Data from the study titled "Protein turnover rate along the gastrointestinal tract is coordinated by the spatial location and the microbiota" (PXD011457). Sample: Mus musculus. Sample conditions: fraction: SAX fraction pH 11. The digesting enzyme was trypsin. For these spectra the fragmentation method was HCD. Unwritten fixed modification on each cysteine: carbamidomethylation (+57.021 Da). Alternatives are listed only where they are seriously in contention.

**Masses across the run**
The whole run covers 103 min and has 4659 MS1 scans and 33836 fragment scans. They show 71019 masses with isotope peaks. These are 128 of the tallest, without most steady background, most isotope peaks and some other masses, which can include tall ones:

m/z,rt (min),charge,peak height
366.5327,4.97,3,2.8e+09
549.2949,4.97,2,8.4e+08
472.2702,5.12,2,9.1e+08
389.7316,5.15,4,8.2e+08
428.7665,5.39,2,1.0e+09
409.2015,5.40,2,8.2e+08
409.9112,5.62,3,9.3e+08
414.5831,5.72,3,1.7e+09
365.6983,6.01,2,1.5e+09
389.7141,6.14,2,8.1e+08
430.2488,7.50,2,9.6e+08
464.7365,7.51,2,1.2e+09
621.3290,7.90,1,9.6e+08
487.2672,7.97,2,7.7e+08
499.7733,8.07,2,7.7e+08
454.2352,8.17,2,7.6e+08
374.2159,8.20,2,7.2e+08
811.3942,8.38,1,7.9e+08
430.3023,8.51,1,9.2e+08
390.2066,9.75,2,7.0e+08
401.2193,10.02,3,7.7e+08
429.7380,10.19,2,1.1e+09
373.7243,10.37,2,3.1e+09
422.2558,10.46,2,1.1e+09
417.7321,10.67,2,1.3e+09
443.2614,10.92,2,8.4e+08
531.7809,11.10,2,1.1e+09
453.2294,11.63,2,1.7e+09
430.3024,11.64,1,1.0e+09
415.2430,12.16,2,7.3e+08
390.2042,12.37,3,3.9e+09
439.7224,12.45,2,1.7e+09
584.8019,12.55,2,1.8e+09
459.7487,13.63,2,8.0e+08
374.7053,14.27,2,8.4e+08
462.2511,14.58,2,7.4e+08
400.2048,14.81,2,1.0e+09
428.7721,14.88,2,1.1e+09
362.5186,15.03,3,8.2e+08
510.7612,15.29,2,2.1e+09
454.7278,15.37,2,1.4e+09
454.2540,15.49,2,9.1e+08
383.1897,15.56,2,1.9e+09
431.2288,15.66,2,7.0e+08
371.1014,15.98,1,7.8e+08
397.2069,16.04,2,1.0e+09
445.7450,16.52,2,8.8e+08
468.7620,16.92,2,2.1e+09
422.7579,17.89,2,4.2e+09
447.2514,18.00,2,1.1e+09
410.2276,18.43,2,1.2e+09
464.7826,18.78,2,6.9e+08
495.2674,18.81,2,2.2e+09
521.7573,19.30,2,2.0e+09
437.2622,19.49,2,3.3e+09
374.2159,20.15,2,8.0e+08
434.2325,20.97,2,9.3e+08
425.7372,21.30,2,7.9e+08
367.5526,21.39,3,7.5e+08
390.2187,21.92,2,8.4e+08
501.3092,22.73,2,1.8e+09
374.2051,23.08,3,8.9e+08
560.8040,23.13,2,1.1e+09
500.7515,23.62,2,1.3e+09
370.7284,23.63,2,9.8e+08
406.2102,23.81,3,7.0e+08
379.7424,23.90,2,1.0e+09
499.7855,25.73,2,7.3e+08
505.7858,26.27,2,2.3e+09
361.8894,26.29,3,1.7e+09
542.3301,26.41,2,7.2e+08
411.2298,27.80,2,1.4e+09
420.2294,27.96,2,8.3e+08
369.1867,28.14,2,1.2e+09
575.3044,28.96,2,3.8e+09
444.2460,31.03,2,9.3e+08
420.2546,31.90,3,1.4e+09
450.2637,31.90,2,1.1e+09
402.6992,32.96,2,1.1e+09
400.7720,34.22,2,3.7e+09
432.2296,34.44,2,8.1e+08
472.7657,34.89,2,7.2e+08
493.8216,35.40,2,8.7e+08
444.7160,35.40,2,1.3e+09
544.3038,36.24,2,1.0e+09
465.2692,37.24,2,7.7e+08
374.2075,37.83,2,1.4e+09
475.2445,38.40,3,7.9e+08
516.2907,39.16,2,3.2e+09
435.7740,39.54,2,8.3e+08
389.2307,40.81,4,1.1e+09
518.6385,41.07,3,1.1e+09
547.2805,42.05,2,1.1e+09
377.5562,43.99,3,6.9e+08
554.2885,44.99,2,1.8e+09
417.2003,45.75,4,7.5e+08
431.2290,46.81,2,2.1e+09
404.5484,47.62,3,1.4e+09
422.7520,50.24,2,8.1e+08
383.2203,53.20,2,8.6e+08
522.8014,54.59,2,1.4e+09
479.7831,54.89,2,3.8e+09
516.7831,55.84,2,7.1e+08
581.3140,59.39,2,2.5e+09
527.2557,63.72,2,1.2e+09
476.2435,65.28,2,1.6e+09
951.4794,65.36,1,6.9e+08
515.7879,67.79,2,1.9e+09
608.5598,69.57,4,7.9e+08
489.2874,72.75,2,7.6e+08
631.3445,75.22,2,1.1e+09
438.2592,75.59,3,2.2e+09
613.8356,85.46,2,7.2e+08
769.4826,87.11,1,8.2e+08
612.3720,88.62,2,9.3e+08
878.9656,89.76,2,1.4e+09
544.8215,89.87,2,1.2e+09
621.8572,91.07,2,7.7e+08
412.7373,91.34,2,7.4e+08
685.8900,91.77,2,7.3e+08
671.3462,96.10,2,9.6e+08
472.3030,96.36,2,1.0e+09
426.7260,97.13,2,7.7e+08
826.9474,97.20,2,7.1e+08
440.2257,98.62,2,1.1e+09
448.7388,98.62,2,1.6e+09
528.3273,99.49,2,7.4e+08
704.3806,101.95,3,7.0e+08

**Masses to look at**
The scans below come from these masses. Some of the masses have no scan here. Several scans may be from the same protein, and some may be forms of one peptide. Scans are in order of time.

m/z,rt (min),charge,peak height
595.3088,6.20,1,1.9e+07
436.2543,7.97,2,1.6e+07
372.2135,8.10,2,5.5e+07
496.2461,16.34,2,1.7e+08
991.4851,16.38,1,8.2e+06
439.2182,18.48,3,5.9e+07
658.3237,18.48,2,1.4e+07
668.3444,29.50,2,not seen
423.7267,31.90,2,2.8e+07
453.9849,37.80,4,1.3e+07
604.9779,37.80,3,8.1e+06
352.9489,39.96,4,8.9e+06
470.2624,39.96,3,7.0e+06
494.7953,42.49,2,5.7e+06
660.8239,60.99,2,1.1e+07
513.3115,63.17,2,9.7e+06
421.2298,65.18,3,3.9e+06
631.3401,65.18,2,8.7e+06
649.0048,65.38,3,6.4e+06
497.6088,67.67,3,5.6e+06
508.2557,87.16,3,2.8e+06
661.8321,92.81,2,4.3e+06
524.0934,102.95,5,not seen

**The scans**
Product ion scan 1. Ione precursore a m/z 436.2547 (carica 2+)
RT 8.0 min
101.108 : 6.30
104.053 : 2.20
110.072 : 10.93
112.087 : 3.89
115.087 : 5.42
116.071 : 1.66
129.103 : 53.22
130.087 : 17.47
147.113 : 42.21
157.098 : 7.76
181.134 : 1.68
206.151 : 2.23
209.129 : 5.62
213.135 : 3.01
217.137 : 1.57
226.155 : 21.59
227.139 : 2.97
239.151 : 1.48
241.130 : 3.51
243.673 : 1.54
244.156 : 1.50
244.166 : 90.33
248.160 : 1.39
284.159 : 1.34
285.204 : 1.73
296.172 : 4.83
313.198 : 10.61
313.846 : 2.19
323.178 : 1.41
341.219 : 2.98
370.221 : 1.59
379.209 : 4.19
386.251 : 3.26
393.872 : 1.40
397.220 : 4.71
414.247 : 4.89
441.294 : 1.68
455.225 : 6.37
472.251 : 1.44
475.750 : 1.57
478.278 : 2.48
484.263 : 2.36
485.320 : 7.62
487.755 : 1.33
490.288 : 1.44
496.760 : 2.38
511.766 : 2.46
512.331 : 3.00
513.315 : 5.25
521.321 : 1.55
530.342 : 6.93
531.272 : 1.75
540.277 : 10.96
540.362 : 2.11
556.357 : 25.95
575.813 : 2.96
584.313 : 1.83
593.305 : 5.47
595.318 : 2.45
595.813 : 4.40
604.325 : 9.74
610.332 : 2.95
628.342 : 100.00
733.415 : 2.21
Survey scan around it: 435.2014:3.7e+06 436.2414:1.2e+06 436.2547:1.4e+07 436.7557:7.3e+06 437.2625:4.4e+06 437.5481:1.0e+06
Possible identities: {"GVRTVDPK": "99%"}
From: Serine hydroxymethyltransferase, mitochondrial (Shmt2, Q9CZN7)
Ions assigned:
147.113 y1
244.166 y2
157.098 b2
313.198 b3
414.247 b4
513.315 b5
628.342 b6
130.087 y1-NH3
226.155 y2-H2O
227.139 y2-NH3
296.172 b3-NH3
397.220 b4-NH3
610.332 b6-H2O
129.103 a2
285.204 a3
386.251 a4
485.320 a5
472.251 internal RTVD
101.108 imm K
112.087 imm R-NH3

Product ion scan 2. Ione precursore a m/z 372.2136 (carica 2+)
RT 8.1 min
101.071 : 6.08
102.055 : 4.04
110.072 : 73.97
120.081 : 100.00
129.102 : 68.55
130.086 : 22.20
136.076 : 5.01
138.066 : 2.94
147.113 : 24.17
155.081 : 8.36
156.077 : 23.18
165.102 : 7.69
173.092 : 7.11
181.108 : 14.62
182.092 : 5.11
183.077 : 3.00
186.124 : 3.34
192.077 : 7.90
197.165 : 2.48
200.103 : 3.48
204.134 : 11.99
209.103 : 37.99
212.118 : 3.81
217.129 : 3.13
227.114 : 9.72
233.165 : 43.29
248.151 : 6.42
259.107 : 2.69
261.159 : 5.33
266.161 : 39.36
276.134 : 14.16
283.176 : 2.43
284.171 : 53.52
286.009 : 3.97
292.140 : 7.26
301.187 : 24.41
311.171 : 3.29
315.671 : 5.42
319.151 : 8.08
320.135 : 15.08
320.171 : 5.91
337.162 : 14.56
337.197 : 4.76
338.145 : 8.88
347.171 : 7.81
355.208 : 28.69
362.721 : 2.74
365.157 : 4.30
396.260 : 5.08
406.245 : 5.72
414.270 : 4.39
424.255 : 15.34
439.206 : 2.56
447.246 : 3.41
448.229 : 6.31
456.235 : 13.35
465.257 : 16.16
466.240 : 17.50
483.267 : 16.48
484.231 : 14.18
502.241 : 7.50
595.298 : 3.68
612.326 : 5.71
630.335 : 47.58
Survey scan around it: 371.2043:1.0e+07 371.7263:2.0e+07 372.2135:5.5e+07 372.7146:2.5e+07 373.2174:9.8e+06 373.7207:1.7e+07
Possible identities: {"LFGAAHK": "95%"}
From: Large ribosomal subunit protein uL23m (Mrpl23, A0A1B0GSZ9)
Ions assigned:
147.113 y1
284.171 y2
355.208 y3
483.267 y5
630.335 y6
315.671 y6++
261.159 b2
129.102 y1-H2O
130.086 y1-NH3
266.161 y2-H2O
337.197 y3-H2O
466.240 y5-NH3
233.165 a2
181.108 internal AH-CO
200.103 internal GAA
209.103 internal AH
276.134 internal FGA
337.162 internal GAAH
347.171 internal FGAA
110.072 imm H
120.081 imm F

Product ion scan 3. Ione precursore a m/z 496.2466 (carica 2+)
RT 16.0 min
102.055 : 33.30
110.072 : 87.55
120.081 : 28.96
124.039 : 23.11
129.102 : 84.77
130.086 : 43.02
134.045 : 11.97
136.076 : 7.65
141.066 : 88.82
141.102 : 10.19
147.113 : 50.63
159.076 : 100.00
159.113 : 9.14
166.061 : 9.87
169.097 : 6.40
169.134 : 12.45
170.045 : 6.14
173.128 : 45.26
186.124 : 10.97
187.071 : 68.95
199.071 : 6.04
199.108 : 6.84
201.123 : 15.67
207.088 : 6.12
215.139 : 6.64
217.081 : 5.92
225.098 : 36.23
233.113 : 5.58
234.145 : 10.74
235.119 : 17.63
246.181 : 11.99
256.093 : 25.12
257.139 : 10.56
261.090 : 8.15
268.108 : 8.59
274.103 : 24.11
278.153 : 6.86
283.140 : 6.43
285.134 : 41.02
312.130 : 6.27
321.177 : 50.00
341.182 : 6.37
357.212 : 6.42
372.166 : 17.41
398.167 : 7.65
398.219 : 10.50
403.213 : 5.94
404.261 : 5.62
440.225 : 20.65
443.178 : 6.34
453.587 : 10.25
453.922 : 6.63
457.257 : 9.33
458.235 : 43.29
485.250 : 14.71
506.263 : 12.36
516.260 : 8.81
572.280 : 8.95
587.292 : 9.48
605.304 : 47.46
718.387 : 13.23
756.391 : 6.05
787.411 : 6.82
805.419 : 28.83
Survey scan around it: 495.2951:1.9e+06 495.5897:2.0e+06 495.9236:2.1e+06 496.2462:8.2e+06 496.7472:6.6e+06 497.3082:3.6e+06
Possible identities: {"GESLFHSSK": "99%"}
From: Epithelial cell adhesion molecule (Epcam, Q99JW5)
Ions assigned:
147.113 y1
234.145 y2
321.177 y3
458.235 y4
605.304 y5
718.387 y6
805.419 y7
403.213 y7++
187.071 b2
274.103 b3
129.102 y1-H2O
130.086 y1-NH3
440.225 y4-H2O
587.292 y5-H2O
787.411 y7-H2O
256.093 b3-H2O
159.076 a2
173.128 internal SL-CO
199.071 internal ES-H2O
201.123 internal SL
207.088 internal HS-H2O
217.081 internal ES
225.098 internal HS
257.139 internal FH-CO
285.134 internal FH
312.130 internal HSS
372.166 internal FHS
398.219 internal LFH
485.250 internal SLFH
102.055 imm E
110.072 imm H
120.081 imm F

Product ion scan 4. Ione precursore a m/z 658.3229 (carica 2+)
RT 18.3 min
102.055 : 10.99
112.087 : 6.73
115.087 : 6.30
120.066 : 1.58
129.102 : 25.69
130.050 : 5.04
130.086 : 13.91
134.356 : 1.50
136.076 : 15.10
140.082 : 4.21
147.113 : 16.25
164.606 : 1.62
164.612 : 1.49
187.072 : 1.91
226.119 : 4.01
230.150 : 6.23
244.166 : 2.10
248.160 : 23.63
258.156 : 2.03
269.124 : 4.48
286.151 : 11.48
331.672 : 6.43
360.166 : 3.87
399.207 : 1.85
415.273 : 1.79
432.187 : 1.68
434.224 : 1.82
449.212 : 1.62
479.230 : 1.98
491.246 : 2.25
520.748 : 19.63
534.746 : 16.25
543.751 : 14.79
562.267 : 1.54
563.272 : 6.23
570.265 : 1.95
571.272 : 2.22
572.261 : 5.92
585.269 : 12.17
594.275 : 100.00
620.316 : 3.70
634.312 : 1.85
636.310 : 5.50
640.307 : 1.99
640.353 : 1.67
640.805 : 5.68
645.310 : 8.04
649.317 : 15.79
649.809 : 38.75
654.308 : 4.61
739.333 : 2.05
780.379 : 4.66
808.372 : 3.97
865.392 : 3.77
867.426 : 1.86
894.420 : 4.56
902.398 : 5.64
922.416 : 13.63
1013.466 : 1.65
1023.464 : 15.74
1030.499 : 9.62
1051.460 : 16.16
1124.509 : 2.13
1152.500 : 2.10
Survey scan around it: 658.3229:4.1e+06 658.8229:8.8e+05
Possible identities: {"[Acetyl]-SRYGRYGGETK": "99%"}
From: Isoform 3 of Serine/arginine-rich splicing factor 7 (Srsf7, Q8BL97-3)
Ions assigned:
147.113 y1
248.160 y2
434.224 y4
491.246 y5
654.308 y6
867.426 y8
1030.499 y9
130.050 b1
286.151 b2
449.212 b3
331.672 b5++
534.746 b9++
585.269 b10++
129.102 y1-H2O
130.086 y1-NH3
230.150 y2-H2O
1013.466 y9-NH3
269.124 b2-NH3
432.187 b3-NH3
645.310 b5-NH3
808.372 b6-NH3
865.392 b7-NH3
922.416 b8-NH3
1051.460 b9-NH3
1152.500 b10-NH3
102.055 a1
258.156 a2
649.317 p-H2O++
649.809 p-NH3++
187.072 internal GE
112.087 imm R-NH3
136.076 imm Y

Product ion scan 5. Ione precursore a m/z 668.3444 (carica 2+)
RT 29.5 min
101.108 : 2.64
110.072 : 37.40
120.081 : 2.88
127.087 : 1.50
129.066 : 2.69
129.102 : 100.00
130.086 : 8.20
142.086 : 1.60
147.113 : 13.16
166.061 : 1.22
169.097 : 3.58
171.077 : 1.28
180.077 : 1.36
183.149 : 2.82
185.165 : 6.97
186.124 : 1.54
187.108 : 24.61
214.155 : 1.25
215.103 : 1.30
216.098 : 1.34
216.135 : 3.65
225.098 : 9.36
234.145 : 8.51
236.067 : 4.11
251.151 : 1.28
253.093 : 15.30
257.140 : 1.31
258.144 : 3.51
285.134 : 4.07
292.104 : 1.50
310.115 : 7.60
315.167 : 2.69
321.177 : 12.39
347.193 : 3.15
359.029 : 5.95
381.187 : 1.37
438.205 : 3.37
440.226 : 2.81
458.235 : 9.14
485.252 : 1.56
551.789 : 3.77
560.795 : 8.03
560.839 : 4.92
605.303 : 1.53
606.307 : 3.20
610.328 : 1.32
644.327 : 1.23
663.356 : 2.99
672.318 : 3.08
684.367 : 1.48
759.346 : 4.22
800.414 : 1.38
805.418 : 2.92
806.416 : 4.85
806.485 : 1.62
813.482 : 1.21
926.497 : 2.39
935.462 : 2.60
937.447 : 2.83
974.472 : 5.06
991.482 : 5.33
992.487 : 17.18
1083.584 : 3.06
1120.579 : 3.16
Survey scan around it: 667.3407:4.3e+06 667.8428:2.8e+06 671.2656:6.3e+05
Possible identities: unknown
Some peaks fit a peptide that may have been co-isolated: DVKGESLFHSSK, 2+, precursor 667.34. Ions: y1 147.113, b2 215.103, y2 234.145, y3 321.177, y4 458.235, y5 605.303, y7 805.418, y9 991.482

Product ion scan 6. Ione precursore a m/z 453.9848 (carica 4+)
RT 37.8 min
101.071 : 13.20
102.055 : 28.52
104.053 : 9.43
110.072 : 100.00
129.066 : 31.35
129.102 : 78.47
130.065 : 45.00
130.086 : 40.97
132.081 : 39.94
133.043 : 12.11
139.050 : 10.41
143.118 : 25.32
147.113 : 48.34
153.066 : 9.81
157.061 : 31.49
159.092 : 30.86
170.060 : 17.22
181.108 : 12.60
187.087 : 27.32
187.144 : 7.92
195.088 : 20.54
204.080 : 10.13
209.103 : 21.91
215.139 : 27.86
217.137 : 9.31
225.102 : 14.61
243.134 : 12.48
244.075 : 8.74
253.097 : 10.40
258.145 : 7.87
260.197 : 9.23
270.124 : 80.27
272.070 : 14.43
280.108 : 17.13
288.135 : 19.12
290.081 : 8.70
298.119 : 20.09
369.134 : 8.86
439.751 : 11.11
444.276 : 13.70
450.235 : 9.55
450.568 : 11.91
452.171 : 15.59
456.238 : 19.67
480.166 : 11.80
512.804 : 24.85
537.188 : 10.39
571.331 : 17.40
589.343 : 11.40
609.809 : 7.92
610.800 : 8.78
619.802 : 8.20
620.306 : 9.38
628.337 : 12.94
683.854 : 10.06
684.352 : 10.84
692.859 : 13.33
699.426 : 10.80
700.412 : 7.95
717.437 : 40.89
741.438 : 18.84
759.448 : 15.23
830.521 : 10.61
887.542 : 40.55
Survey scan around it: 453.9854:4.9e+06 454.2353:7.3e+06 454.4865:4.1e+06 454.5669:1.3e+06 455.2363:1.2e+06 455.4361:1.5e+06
Possible identities: {"EWIECAHGIGGTRAKK": "90%"}
From: NADH dehydrogenase [ubiquinone] iron-sulfur protein 5 (Ndufs5, Q99LY9)
Ions assigned:
147.113 y1
717.437 y7
830.521 y8
887.542 y9
444.276 y9++
512.804 y10++
628.337 y12++
692.859 y13++
129.102 y1-H2O
130.086 y1-NH3
699.426 y7-H2O
700.412 y7-NH3
683.854 y13-H2O++
684.352 y13-NH3++
298.119 b2-H2O
102.055 a1
288.135 a2
369.134 internal CAH
110.072 imm H
133.043 imm C(cam)
159.092 imm W

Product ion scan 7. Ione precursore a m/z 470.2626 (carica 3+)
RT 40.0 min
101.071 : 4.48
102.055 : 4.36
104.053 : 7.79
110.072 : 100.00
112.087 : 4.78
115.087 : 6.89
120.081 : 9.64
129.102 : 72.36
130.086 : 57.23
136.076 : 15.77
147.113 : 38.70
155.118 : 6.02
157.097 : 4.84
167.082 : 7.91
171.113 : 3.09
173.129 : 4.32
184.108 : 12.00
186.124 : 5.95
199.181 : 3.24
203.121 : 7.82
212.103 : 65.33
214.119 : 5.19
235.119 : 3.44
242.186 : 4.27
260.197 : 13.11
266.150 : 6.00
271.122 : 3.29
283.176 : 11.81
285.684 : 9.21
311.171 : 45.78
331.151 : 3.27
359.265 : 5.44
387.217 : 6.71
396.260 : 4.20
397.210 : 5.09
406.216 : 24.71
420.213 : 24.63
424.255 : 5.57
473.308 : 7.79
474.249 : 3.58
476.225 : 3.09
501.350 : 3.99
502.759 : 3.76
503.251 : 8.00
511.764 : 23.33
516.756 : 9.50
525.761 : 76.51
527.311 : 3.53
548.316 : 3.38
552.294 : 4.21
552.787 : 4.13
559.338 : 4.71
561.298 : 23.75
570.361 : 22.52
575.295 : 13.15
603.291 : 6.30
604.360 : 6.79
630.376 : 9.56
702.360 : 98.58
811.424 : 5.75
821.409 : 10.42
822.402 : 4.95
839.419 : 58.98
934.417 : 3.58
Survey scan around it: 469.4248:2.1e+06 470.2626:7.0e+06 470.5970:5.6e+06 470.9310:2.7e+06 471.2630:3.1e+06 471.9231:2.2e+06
Possible identities: {"VMRSLDHPNVLK": "99%"}
From: LIM domain kinase 2 (Limk2, O54785)
Ions assigned:
147.113 y1
260.197 y2
359.265 y3
473.308 y4
570.361 y5
285.684 y5++
387.217 b3
474.249 b4
702.360 b6
839.419 b7
420.213 b7++
525.761 b9++
575.295 b10++
129.102 y1-H2O
130.086 y1-NH3
242.186 y2-H2O
821.409 b7-H2O
516.756 b9-H2O++
203.121 a2
811.424 a7
184.108 internal PN-CO
186.124 internal NV-CO
212.103 internal PN
214.119 internal NV
235.119 internal HP
311.171 internal PNV
424.255 internal PNVL
104.053 imm M
110.072 imm H
112.087 imm R-NH3

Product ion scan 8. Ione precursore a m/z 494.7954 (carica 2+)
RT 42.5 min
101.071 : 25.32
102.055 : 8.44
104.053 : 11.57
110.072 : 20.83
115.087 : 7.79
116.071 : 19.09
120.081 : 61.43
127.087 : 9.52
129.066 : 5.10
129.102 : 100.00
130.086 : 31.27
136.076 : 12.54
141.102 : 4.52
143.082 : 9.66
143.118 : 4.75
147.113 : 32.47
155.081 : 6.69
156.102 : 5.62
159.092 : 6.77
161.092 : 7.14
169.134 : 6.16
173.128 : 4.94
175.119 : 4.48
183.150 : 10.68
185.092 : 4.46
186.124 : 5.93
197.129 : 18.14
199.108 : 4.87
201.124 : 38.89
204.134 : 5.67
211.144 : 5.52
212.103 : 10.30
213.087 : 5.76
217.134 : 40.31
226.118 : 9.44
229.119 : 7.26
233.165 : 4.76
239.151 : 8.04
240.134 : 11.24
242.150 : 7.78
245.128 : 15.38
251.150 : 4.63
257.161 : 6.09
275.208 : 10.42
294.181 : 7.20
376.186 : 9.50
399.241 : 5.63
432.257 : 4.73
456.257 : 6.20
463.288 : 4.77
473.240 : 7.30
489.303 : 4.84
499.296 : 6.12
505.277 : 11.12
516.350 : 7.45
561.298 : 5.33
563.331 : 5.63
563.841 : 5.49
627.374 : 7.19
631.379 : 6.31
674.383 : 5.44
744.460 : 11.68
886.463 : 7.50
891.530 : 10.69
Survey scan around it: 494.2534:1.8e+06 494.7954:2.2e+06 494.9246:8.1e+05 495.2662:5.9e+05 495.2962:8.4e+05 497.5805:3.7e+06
Possible identities: {"PFLDIQKK": "99%"}
From: NADH dehydrogenase [ubiquinone] iron-sulfur protein 5 (Ndufs5, Q99LY9)
Ions assigned:
147.113 y1
275.208 y2
516.350 y4
631.379 y5
744.460 y6
891.530 y7
245.128 b2
473.240 b4
129.102 y1-H2O
130.086 y1-NH3
217.134 a2
376.186 internal FLD
101.071 imm Q
120.081 imm F

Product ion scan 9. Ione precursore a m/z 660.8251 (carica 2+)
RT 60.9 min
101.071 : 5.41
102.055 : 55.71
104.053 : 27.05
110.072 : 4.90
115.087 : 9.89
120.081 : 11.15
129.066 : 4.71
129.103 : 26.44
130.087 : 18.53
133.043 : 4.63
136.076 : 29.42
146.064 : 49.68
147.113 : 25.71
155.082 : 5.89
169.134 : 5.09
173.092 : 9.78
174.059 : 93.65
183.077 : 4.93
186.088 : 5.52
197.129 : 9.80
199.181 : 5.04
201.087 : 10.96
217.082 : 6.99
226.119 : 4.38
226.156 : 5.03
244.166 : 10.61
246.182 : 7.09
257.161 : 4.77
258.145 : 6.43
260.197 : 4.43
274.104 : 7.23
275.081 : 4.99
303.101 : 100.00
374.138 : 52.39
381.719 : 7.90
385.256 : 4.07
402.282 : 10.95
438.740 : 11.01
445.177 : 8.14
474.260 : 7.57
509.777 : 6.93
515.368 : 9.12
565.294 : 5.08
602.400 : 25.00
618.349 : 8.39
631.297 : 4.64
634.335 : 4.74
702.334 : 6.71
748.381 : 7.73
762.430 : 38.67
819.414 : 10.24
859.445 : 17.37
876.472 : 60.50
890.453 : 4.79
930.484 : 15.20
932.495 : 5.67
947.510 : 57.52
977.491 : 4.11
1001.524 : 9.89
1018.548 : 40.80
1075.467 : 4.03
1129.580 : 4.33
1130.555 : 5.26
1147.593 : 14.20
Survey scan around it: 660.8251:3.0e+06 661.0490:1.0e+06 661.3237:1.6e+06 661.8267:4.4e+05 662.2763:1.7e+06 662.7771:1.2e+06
Possible identities: {"[Acetyl]-MEAANCSLRVK": "99%"}
From: NudC domain-containing protein 1 (Nudcd1, Q6PIP5)
Ions assigned:
147.113 y1
246.182 y2
402.282 y3
515.368 y4
602.400 y5
762.430 y6
381.719 y6++
876.472 y7
438.740 y7++
947.510 y8
474.260 y8++
1018.548 y9
509.777 y9++
1147.593 y10
174.059 b1
303.101 b2
374.138 b3
445.177 b4
1075.467 b9
129.103 y1-H2O
130.087 y1-NH3
385.256 y3-NH3
859.445 y7-NH3
930.484 y8-NH3
1001.524 y9-NH3
1129.580 y10-H2O
1130.555 y10-NH3
565.294 y10-H2O++
146.064 a1
173.092 internal EA-CO
183.077 internal EA-H2O
186.088 internal AN
201.087 internal EA
275.081 internal NC
102.055 imm E
104.053 imm M
133.043 imm C(cam)

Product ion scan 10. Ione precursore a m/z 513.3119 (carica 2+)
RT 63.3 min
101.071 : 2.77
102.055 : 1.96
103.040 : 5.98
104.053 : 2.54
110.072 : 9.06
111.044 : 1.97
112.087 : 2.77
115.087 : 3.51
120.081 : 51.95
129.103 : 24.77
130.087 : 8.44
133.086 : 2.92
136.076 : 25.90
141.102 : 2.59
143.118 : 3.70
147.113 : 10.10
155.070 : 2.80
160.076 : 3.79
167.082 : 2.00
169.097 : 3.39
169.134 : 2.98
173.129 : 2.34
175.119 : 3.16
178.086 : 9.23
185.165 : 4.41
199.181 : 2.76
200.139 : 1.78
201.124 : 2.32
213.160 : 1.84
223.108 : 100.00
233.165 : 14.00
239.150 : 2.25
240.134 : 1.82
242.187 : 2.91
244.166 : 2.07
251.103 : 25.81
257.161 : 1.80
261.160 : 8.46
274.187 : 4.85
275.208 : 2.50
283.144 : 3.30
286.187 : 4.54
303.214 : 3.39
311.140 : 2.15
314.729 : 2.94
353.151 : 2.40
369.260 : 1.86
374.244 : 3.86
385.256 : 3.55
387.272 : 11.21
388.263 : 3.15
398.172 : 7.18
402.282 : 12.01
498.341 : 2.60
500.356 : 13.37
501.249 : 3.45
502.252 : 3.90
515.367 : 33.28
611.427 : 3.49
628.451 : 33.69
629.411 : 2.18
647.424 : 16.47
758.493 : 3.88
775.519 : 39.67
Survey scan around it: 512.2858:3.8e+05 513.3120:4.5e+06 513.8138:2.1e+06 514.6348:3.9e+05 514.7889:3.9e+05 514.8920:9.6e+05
Possible identities: {"SYFLIVRK": "99%"}
From: Dynamin-1-like protein (Dnm1l, Q8K1M6)
Ions assigned:
147.113 y1
303.214 y2
402.282 y3
515.367 y4
628.451 y5
314.729 y5++
775.519 y6
388.263 y6++
251.103 b2
398.172 b3
129.103 y1-H2O
130.087 y1-NH3
286.187 y2-NH3
385.256 y3-NH3
498.341 y4-NH3
611.427 y5-NH3
758.493 y6-NH3
223.108 a2
185.165 internal IV-CO
213.160 internal IV
233.165 internal FL-CO
261.160 internal FL
283.144 internal YF-CO
311.140 internal YF
369.260 internal IVR
374.244 internal FLI
112.087 imm R-NH3
120.081 imm F
136.076 imm Y

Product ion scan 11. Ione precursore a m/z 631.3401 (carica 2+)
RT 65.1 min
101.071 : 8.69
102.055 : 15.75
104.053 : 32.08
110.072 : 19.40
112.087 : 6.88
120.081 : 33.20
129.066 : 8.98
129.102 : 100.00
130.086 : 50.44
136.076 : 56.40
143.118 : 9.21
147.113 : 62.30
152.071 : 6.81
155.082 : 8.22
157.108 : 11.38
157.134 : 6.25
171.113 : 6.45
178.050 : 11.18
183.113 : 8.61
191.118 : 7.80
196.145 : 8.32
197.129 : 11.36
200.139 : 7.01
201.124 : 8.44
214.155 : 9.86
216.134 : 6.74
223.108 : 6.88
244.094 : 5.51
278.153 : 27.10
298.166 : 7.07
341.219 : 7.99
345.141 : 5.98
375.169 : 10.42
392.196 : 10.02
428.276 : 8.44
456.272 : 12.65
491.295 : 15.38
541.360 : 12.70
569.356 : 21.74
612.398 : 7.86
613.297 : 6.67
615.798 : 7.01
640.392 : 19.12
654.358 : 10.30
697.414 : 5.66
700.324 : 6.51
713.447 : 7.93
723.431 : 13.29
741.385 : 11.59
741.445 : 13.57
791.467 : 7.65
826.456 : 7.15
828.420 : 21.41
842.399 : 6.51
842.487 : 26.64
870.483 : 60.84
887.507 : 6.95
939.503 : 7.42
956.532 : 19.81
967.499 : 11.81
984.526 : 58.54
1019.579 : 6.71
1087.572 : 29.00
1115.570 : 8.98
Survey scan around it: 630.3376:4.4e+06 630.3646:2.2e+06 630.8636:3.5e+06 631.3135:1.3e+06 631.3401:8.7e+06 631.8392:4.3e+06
Possible identities: {"RWIIATENMK": "99%"}
From: Large ribosomal subunit protein uL2m (Mrpl2, Q9D773)
Ions assigned:
147.113 y1
278.153 y2
392.196 y3
456.272 b3
569.356 b4
640.392 b5
741.445 b6
870.483 b7
984.526 b8
1115.570 b9
129.102 y1-H2O
130.086 y1-NH3
375.169 y3-NH3
723.431 b6-H2O
967.499 b8-NH3
428.276 a3
541.360 a4
612.398 a5
713.447 a6
842.487 a7
956.532 a8
1087.572 a9
244.094 internal EN
345.141 internal TEN
102.055 imm E
104.053 imm M
112.087 imm R-NH3

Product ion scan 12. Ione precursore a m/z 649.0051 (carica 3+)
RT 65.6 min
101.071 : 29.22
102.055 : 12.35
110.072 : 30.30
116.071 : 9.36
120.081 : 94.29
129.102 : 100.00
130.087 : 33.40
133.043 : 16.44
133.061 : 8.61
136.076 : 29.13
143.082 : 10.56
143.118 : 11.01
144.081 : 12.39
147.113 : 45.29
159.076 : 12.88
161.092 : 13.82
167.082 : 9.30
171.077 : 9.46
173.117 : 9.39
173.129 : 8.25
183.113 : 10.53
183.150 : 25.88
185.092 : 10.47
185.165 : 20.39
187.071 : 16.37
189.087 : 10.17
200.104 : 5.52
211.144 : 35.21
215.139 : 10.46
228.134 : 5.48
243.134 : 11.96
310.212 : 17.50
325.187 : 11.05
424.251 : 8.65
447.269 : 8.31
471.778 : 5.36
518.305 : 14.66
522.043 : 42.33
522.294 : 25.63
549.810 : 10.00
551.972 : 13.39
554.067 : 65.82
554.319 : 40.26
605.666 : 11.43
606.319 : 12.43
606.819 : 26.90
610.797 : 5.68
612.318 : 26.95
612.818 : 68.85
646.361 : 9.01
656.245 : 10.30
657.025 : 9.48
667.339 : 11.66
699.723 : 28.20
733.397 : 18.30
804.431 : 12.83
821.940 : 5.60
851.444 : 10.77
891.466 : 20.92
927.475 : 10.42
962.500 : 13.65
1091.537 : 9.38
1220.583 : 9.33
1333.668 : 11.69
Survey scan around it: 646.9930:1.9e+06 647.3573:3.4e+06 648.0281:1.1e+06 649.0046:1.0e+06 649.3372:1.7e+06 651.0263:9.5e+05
Possible identities: {"TSNPLVLEEASASQAGSRK": "99%"}
From: ATP-binding cassette sub-family F member 3 (Abcf3, Q8K268)
Ions assigned:
147.113 y1
447.269 y4
518.305 y5
646.361 y6
733.397 y7
804.431 y8
891.466 y9
962.500 y10
1091.537 y11
1220.583 y12
610.797 y12++
1333.668 y13
667.339 y13++
821.940 y16++
189.087 b2
129.102 y1-H2O
130.087 y1-NH3
171.077 b2-H2O
161.092 a2
310.212 internal PLV
325.187 internal NPL
101.071 imm Q
102.055 imm E

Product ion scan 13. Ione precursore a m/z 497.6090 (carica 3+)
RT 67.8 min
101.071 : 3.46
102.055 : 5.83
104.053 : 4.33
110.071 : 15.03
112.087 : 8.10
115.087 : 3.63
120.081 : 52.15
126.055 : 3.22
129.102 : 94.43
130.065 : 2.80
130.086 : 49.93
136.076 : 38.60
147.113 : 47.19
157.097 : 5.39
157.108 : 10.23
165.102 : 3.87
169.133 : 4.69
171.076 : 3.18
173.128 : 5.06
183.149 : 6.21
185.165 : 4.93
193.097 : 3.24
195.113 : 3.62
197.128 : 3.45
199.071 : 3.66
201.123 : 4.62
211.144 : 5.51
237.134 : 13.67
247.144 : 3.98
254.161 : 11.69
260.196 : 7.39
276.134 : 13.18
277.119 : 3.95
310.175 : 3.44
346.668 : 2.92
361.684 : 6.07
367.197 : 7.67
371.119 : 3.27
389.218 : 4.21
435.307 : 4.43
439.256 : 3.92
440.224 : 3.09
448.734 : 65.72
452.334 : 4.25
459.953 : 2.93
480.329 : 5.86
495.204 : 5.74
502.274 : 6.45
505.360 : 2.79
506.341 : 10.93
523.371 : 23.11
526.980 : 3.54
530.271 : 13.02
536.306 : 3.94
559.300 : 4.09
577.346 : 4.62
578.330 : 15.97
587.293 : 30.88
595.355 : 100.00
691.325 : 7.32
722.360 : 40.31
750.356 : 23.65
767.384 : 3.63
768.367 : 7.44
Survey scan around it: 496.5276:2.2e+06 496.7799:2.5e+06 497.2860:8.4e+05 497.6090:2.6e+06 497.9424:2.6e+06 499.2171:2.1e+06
Possible identities: {"RPLLDPRFEGYK": "99%"}
From: NudC domain-containing protein 1 (Nudcd1, Q6PIP5)
Ions assigned:
147.113 y1
310.175 y2
367.197 y3
448.734 y7++
254.161 b2
480.329 b4
595.355 b5
129.102 y1-H2O
130.086 y1-NH3
440.224 y7-NH3++
237.134 b2-NH3
577.346 b5-H2O
578.330 b5-NH3
452.334 a4
183.149 internal PL-CO
211.144 internal PL
277.119 internal FE
439.256 internal PLLD
530.271 internal PRFE
536.306 internal PLLDP
587.293 internal PRFEG
750.356 internal PRFEGY
102.055 imm E
112.087 imm R-NH3
120.081 imm F
136.076 imm Y

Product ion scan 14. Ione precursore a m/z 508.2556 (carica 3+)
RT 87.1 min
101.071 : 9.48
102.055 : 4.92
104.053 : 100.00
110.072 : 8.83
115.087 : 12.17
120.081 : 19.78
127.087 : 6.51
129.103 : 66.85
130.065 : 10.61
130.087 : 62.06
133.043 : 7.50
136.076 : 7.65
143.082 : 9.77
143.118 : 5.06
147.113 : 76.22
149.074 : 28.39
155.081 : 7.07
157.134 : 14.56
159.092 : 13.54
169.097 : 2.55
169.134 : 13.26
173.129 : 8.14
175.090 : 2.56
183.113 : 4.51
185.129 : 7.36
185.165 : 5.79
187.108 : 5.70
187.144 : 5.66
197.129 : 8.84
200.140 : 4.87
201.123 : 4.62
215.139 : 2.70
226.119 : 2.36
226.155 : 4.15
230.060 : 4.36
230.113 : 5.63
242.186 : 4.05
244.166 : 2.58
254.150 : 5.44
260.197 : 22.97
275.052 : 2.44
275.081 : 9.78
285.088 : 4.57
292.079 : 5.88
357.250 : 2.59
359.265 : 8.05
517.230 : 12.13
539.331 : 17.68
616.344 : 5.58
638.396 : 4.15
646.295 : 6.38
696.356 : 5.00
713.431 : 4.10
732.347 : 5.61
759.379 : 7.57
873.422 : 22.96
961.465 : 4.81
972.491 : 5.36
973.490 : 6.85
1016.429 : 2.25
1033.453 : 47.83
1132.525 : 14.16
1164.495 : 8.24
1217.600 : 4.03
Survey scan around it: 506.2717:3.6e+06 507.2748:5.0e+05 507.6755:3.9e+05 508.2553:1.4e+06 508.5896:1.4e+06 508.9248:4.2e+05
Possible identities: {"MCNLRSTWDVIK": "90%"}
From: Chloride channel accessory 3B (Clca3b, E9PUL3)
Ions assigned:
147.113 y1
260.197 y2
359.265 y3
616.344 y10++
696.356 y11++
292.079 b2
1164.495 b9
129.103 y1-H2O
130.087 y1-NH3
242.186 y2-H2O
104.053 imm M
133.043 imm C(cam)
159.092 imm W

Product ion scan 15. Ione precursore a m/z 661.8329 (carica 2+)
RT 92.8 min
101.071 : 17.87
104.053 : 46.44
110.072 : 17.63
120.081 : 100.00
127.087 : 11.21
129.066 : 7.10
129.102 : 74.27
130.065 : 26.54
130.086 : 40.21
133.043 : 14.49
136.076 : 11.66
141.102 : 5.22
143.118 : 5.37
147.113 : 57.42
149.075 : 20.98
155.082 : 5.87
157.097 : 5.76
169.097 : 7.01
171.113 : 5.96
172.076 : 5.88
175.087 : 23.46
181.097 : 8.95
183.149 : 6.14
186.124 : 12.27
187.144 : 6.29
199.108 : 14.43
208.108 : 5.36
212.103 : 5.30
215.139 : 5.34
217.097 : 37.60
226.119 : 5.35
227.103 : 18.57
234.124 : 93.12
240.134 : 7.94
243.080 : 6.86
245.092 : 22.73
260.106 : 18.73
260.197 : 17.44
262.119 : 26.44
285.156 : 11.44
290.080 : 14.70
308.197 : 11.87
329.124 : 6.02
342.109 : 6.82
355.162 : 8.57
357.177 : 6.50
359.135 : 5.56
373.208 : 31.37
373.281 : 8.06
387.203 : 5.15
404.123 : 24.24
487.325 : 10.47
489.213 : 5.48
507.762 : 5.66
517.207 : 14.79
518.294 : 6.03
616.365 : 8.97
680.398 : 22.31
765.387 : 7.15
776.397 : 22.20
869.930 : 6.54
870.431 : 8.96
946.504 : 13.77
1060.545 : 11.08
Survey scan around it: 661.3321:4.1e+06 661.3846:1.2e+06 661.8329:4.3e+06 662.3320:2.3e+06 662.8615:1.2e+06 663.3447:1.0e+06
Possible identities: {"NFNGLCENLLK picked at isotope +1": "99%"}
From: C2 domain-containing protein 5 (C2cd5, Q7TPS5)
Ions assigned:
147.113 y1
260.197 y2
373.281 y3
487.325 y4
616.365 y5
776.397 y6
946.504 y8
1060.545 y9
262.119 b2
129.102 y1-H2O
130.086 y1-NH3
245.092 b2-NH3
359.135 b3-NH3
234.124 a2
285.156 internal NGL
357.177 internal ENL
404.123 internal CEN
517.207 internal LCEN
120.081 imm F
133.043 imm C(cam)

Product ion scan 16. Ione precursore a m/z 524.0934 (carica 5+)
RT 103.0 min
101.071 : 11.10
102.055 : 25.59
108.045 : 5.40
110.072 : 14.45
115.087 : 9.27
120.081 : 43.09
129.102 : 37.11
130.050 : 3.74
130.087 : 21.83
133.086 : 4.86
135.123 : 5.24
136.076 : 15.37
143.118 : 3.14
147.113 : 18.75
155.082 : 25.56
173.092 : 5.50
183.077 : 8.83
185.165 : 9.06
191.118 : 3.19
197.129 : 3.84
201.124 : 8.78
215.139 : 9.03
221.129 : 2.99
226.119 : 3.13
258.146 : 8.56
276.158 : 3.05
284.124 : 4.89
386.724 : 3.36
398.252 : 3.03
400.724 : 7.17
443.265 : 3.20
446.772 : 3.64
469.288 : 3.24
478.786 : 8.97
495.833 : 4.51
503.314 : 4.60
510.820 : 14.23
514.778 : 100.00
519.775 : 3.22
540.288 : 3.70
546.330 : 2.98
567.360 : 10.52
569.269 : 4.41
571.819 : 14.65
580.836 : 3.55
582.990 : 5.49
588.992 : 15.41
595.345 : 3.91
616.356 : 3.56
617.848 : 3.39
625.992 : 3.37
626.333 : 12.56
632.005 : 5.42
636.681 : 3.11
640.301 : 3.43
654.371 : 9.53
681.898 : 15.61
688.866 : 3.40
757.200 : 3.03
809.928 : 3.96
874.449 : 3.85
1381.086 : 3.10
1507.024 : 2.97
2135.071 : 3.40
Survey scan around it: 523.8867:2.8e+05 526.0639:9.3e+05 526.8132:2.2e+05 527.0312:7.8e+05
Possible identities: no peptide assigned

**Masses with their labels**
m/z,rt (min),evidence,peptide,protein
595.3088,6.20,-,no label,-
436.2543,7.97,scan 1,GVRTVDPK,Shmt2
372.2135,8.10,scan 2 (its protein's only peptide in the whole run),LFGAAHK,Mrpl23 (rests on one peptide)
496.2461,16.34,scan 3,GESLFHSSK,Epcam
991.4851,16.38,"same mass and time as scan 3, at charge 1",GESLFHSSK,Epcam
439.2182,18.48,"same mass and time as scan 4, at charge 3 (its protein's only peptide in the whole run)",[Acetyl]-SRYGRYGGETK,Srsf7 (rests on one peptide)
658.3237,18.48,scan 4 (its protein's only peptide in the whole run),[Acetyl]-SRYGRYGGETK,Srsf7 (rests on one peptide)
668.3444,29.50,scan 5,no label,-
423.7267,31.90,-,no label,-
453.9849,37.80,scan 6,EWIECAHGIGGTRAKK,Ndufs5
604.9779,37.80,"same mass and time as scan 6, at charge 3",EWIECAHGIGGTRAKK,Ndufs5
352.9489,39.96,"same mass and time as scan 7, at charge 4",VMRSLDHPNVLK,Limk2
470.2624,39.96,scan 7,VMRSLDHPNVLK,Limk2
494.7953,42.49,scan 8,PFLDIQKK,Ndufs5
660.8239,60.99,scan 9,[Acetyl]-MEAANCSLRVK,Nudcd1
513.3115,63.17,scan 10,SYFLIVRK,Dnm1l
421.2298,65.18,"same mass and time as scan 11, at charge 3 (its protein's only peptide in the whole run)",RWIIATENMK,Mrpl2 (rests on one peptide)
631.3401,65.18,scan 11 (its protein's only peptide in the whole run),RWIIATENMK,Mrpl2 (rests on one peptide)
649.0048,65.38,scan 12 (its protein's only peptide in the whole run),TSNPLVLEEASASQAGSRK,Abcf3 (rests on one peptide)
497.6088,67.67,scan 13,RPLLDPRFEGYK,Nudcd1
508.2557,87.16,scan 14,MCNLRSTWDVIK,Clca3b
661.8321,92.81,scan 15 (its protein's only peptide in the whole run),NFNGLCENLLK picked at isotope +1,C2cd5 (rests on one peptide)
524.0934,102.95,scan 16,no label,-

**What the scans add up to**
- Scans 6 and 8: 2 peptides of NADH dehydrogenase [ubiquinone] iron-sulfur protein 5 (Ndufs5, Q99LY9). These scans cover residues 2-9 and 39-54 of its 106 residues.
- Scans 9 and 13: 2 peptides of NudC domain-containing protein 1 (Nudcd1, Q6PIP5). These scans cover residues 1-23 of its 582 residues.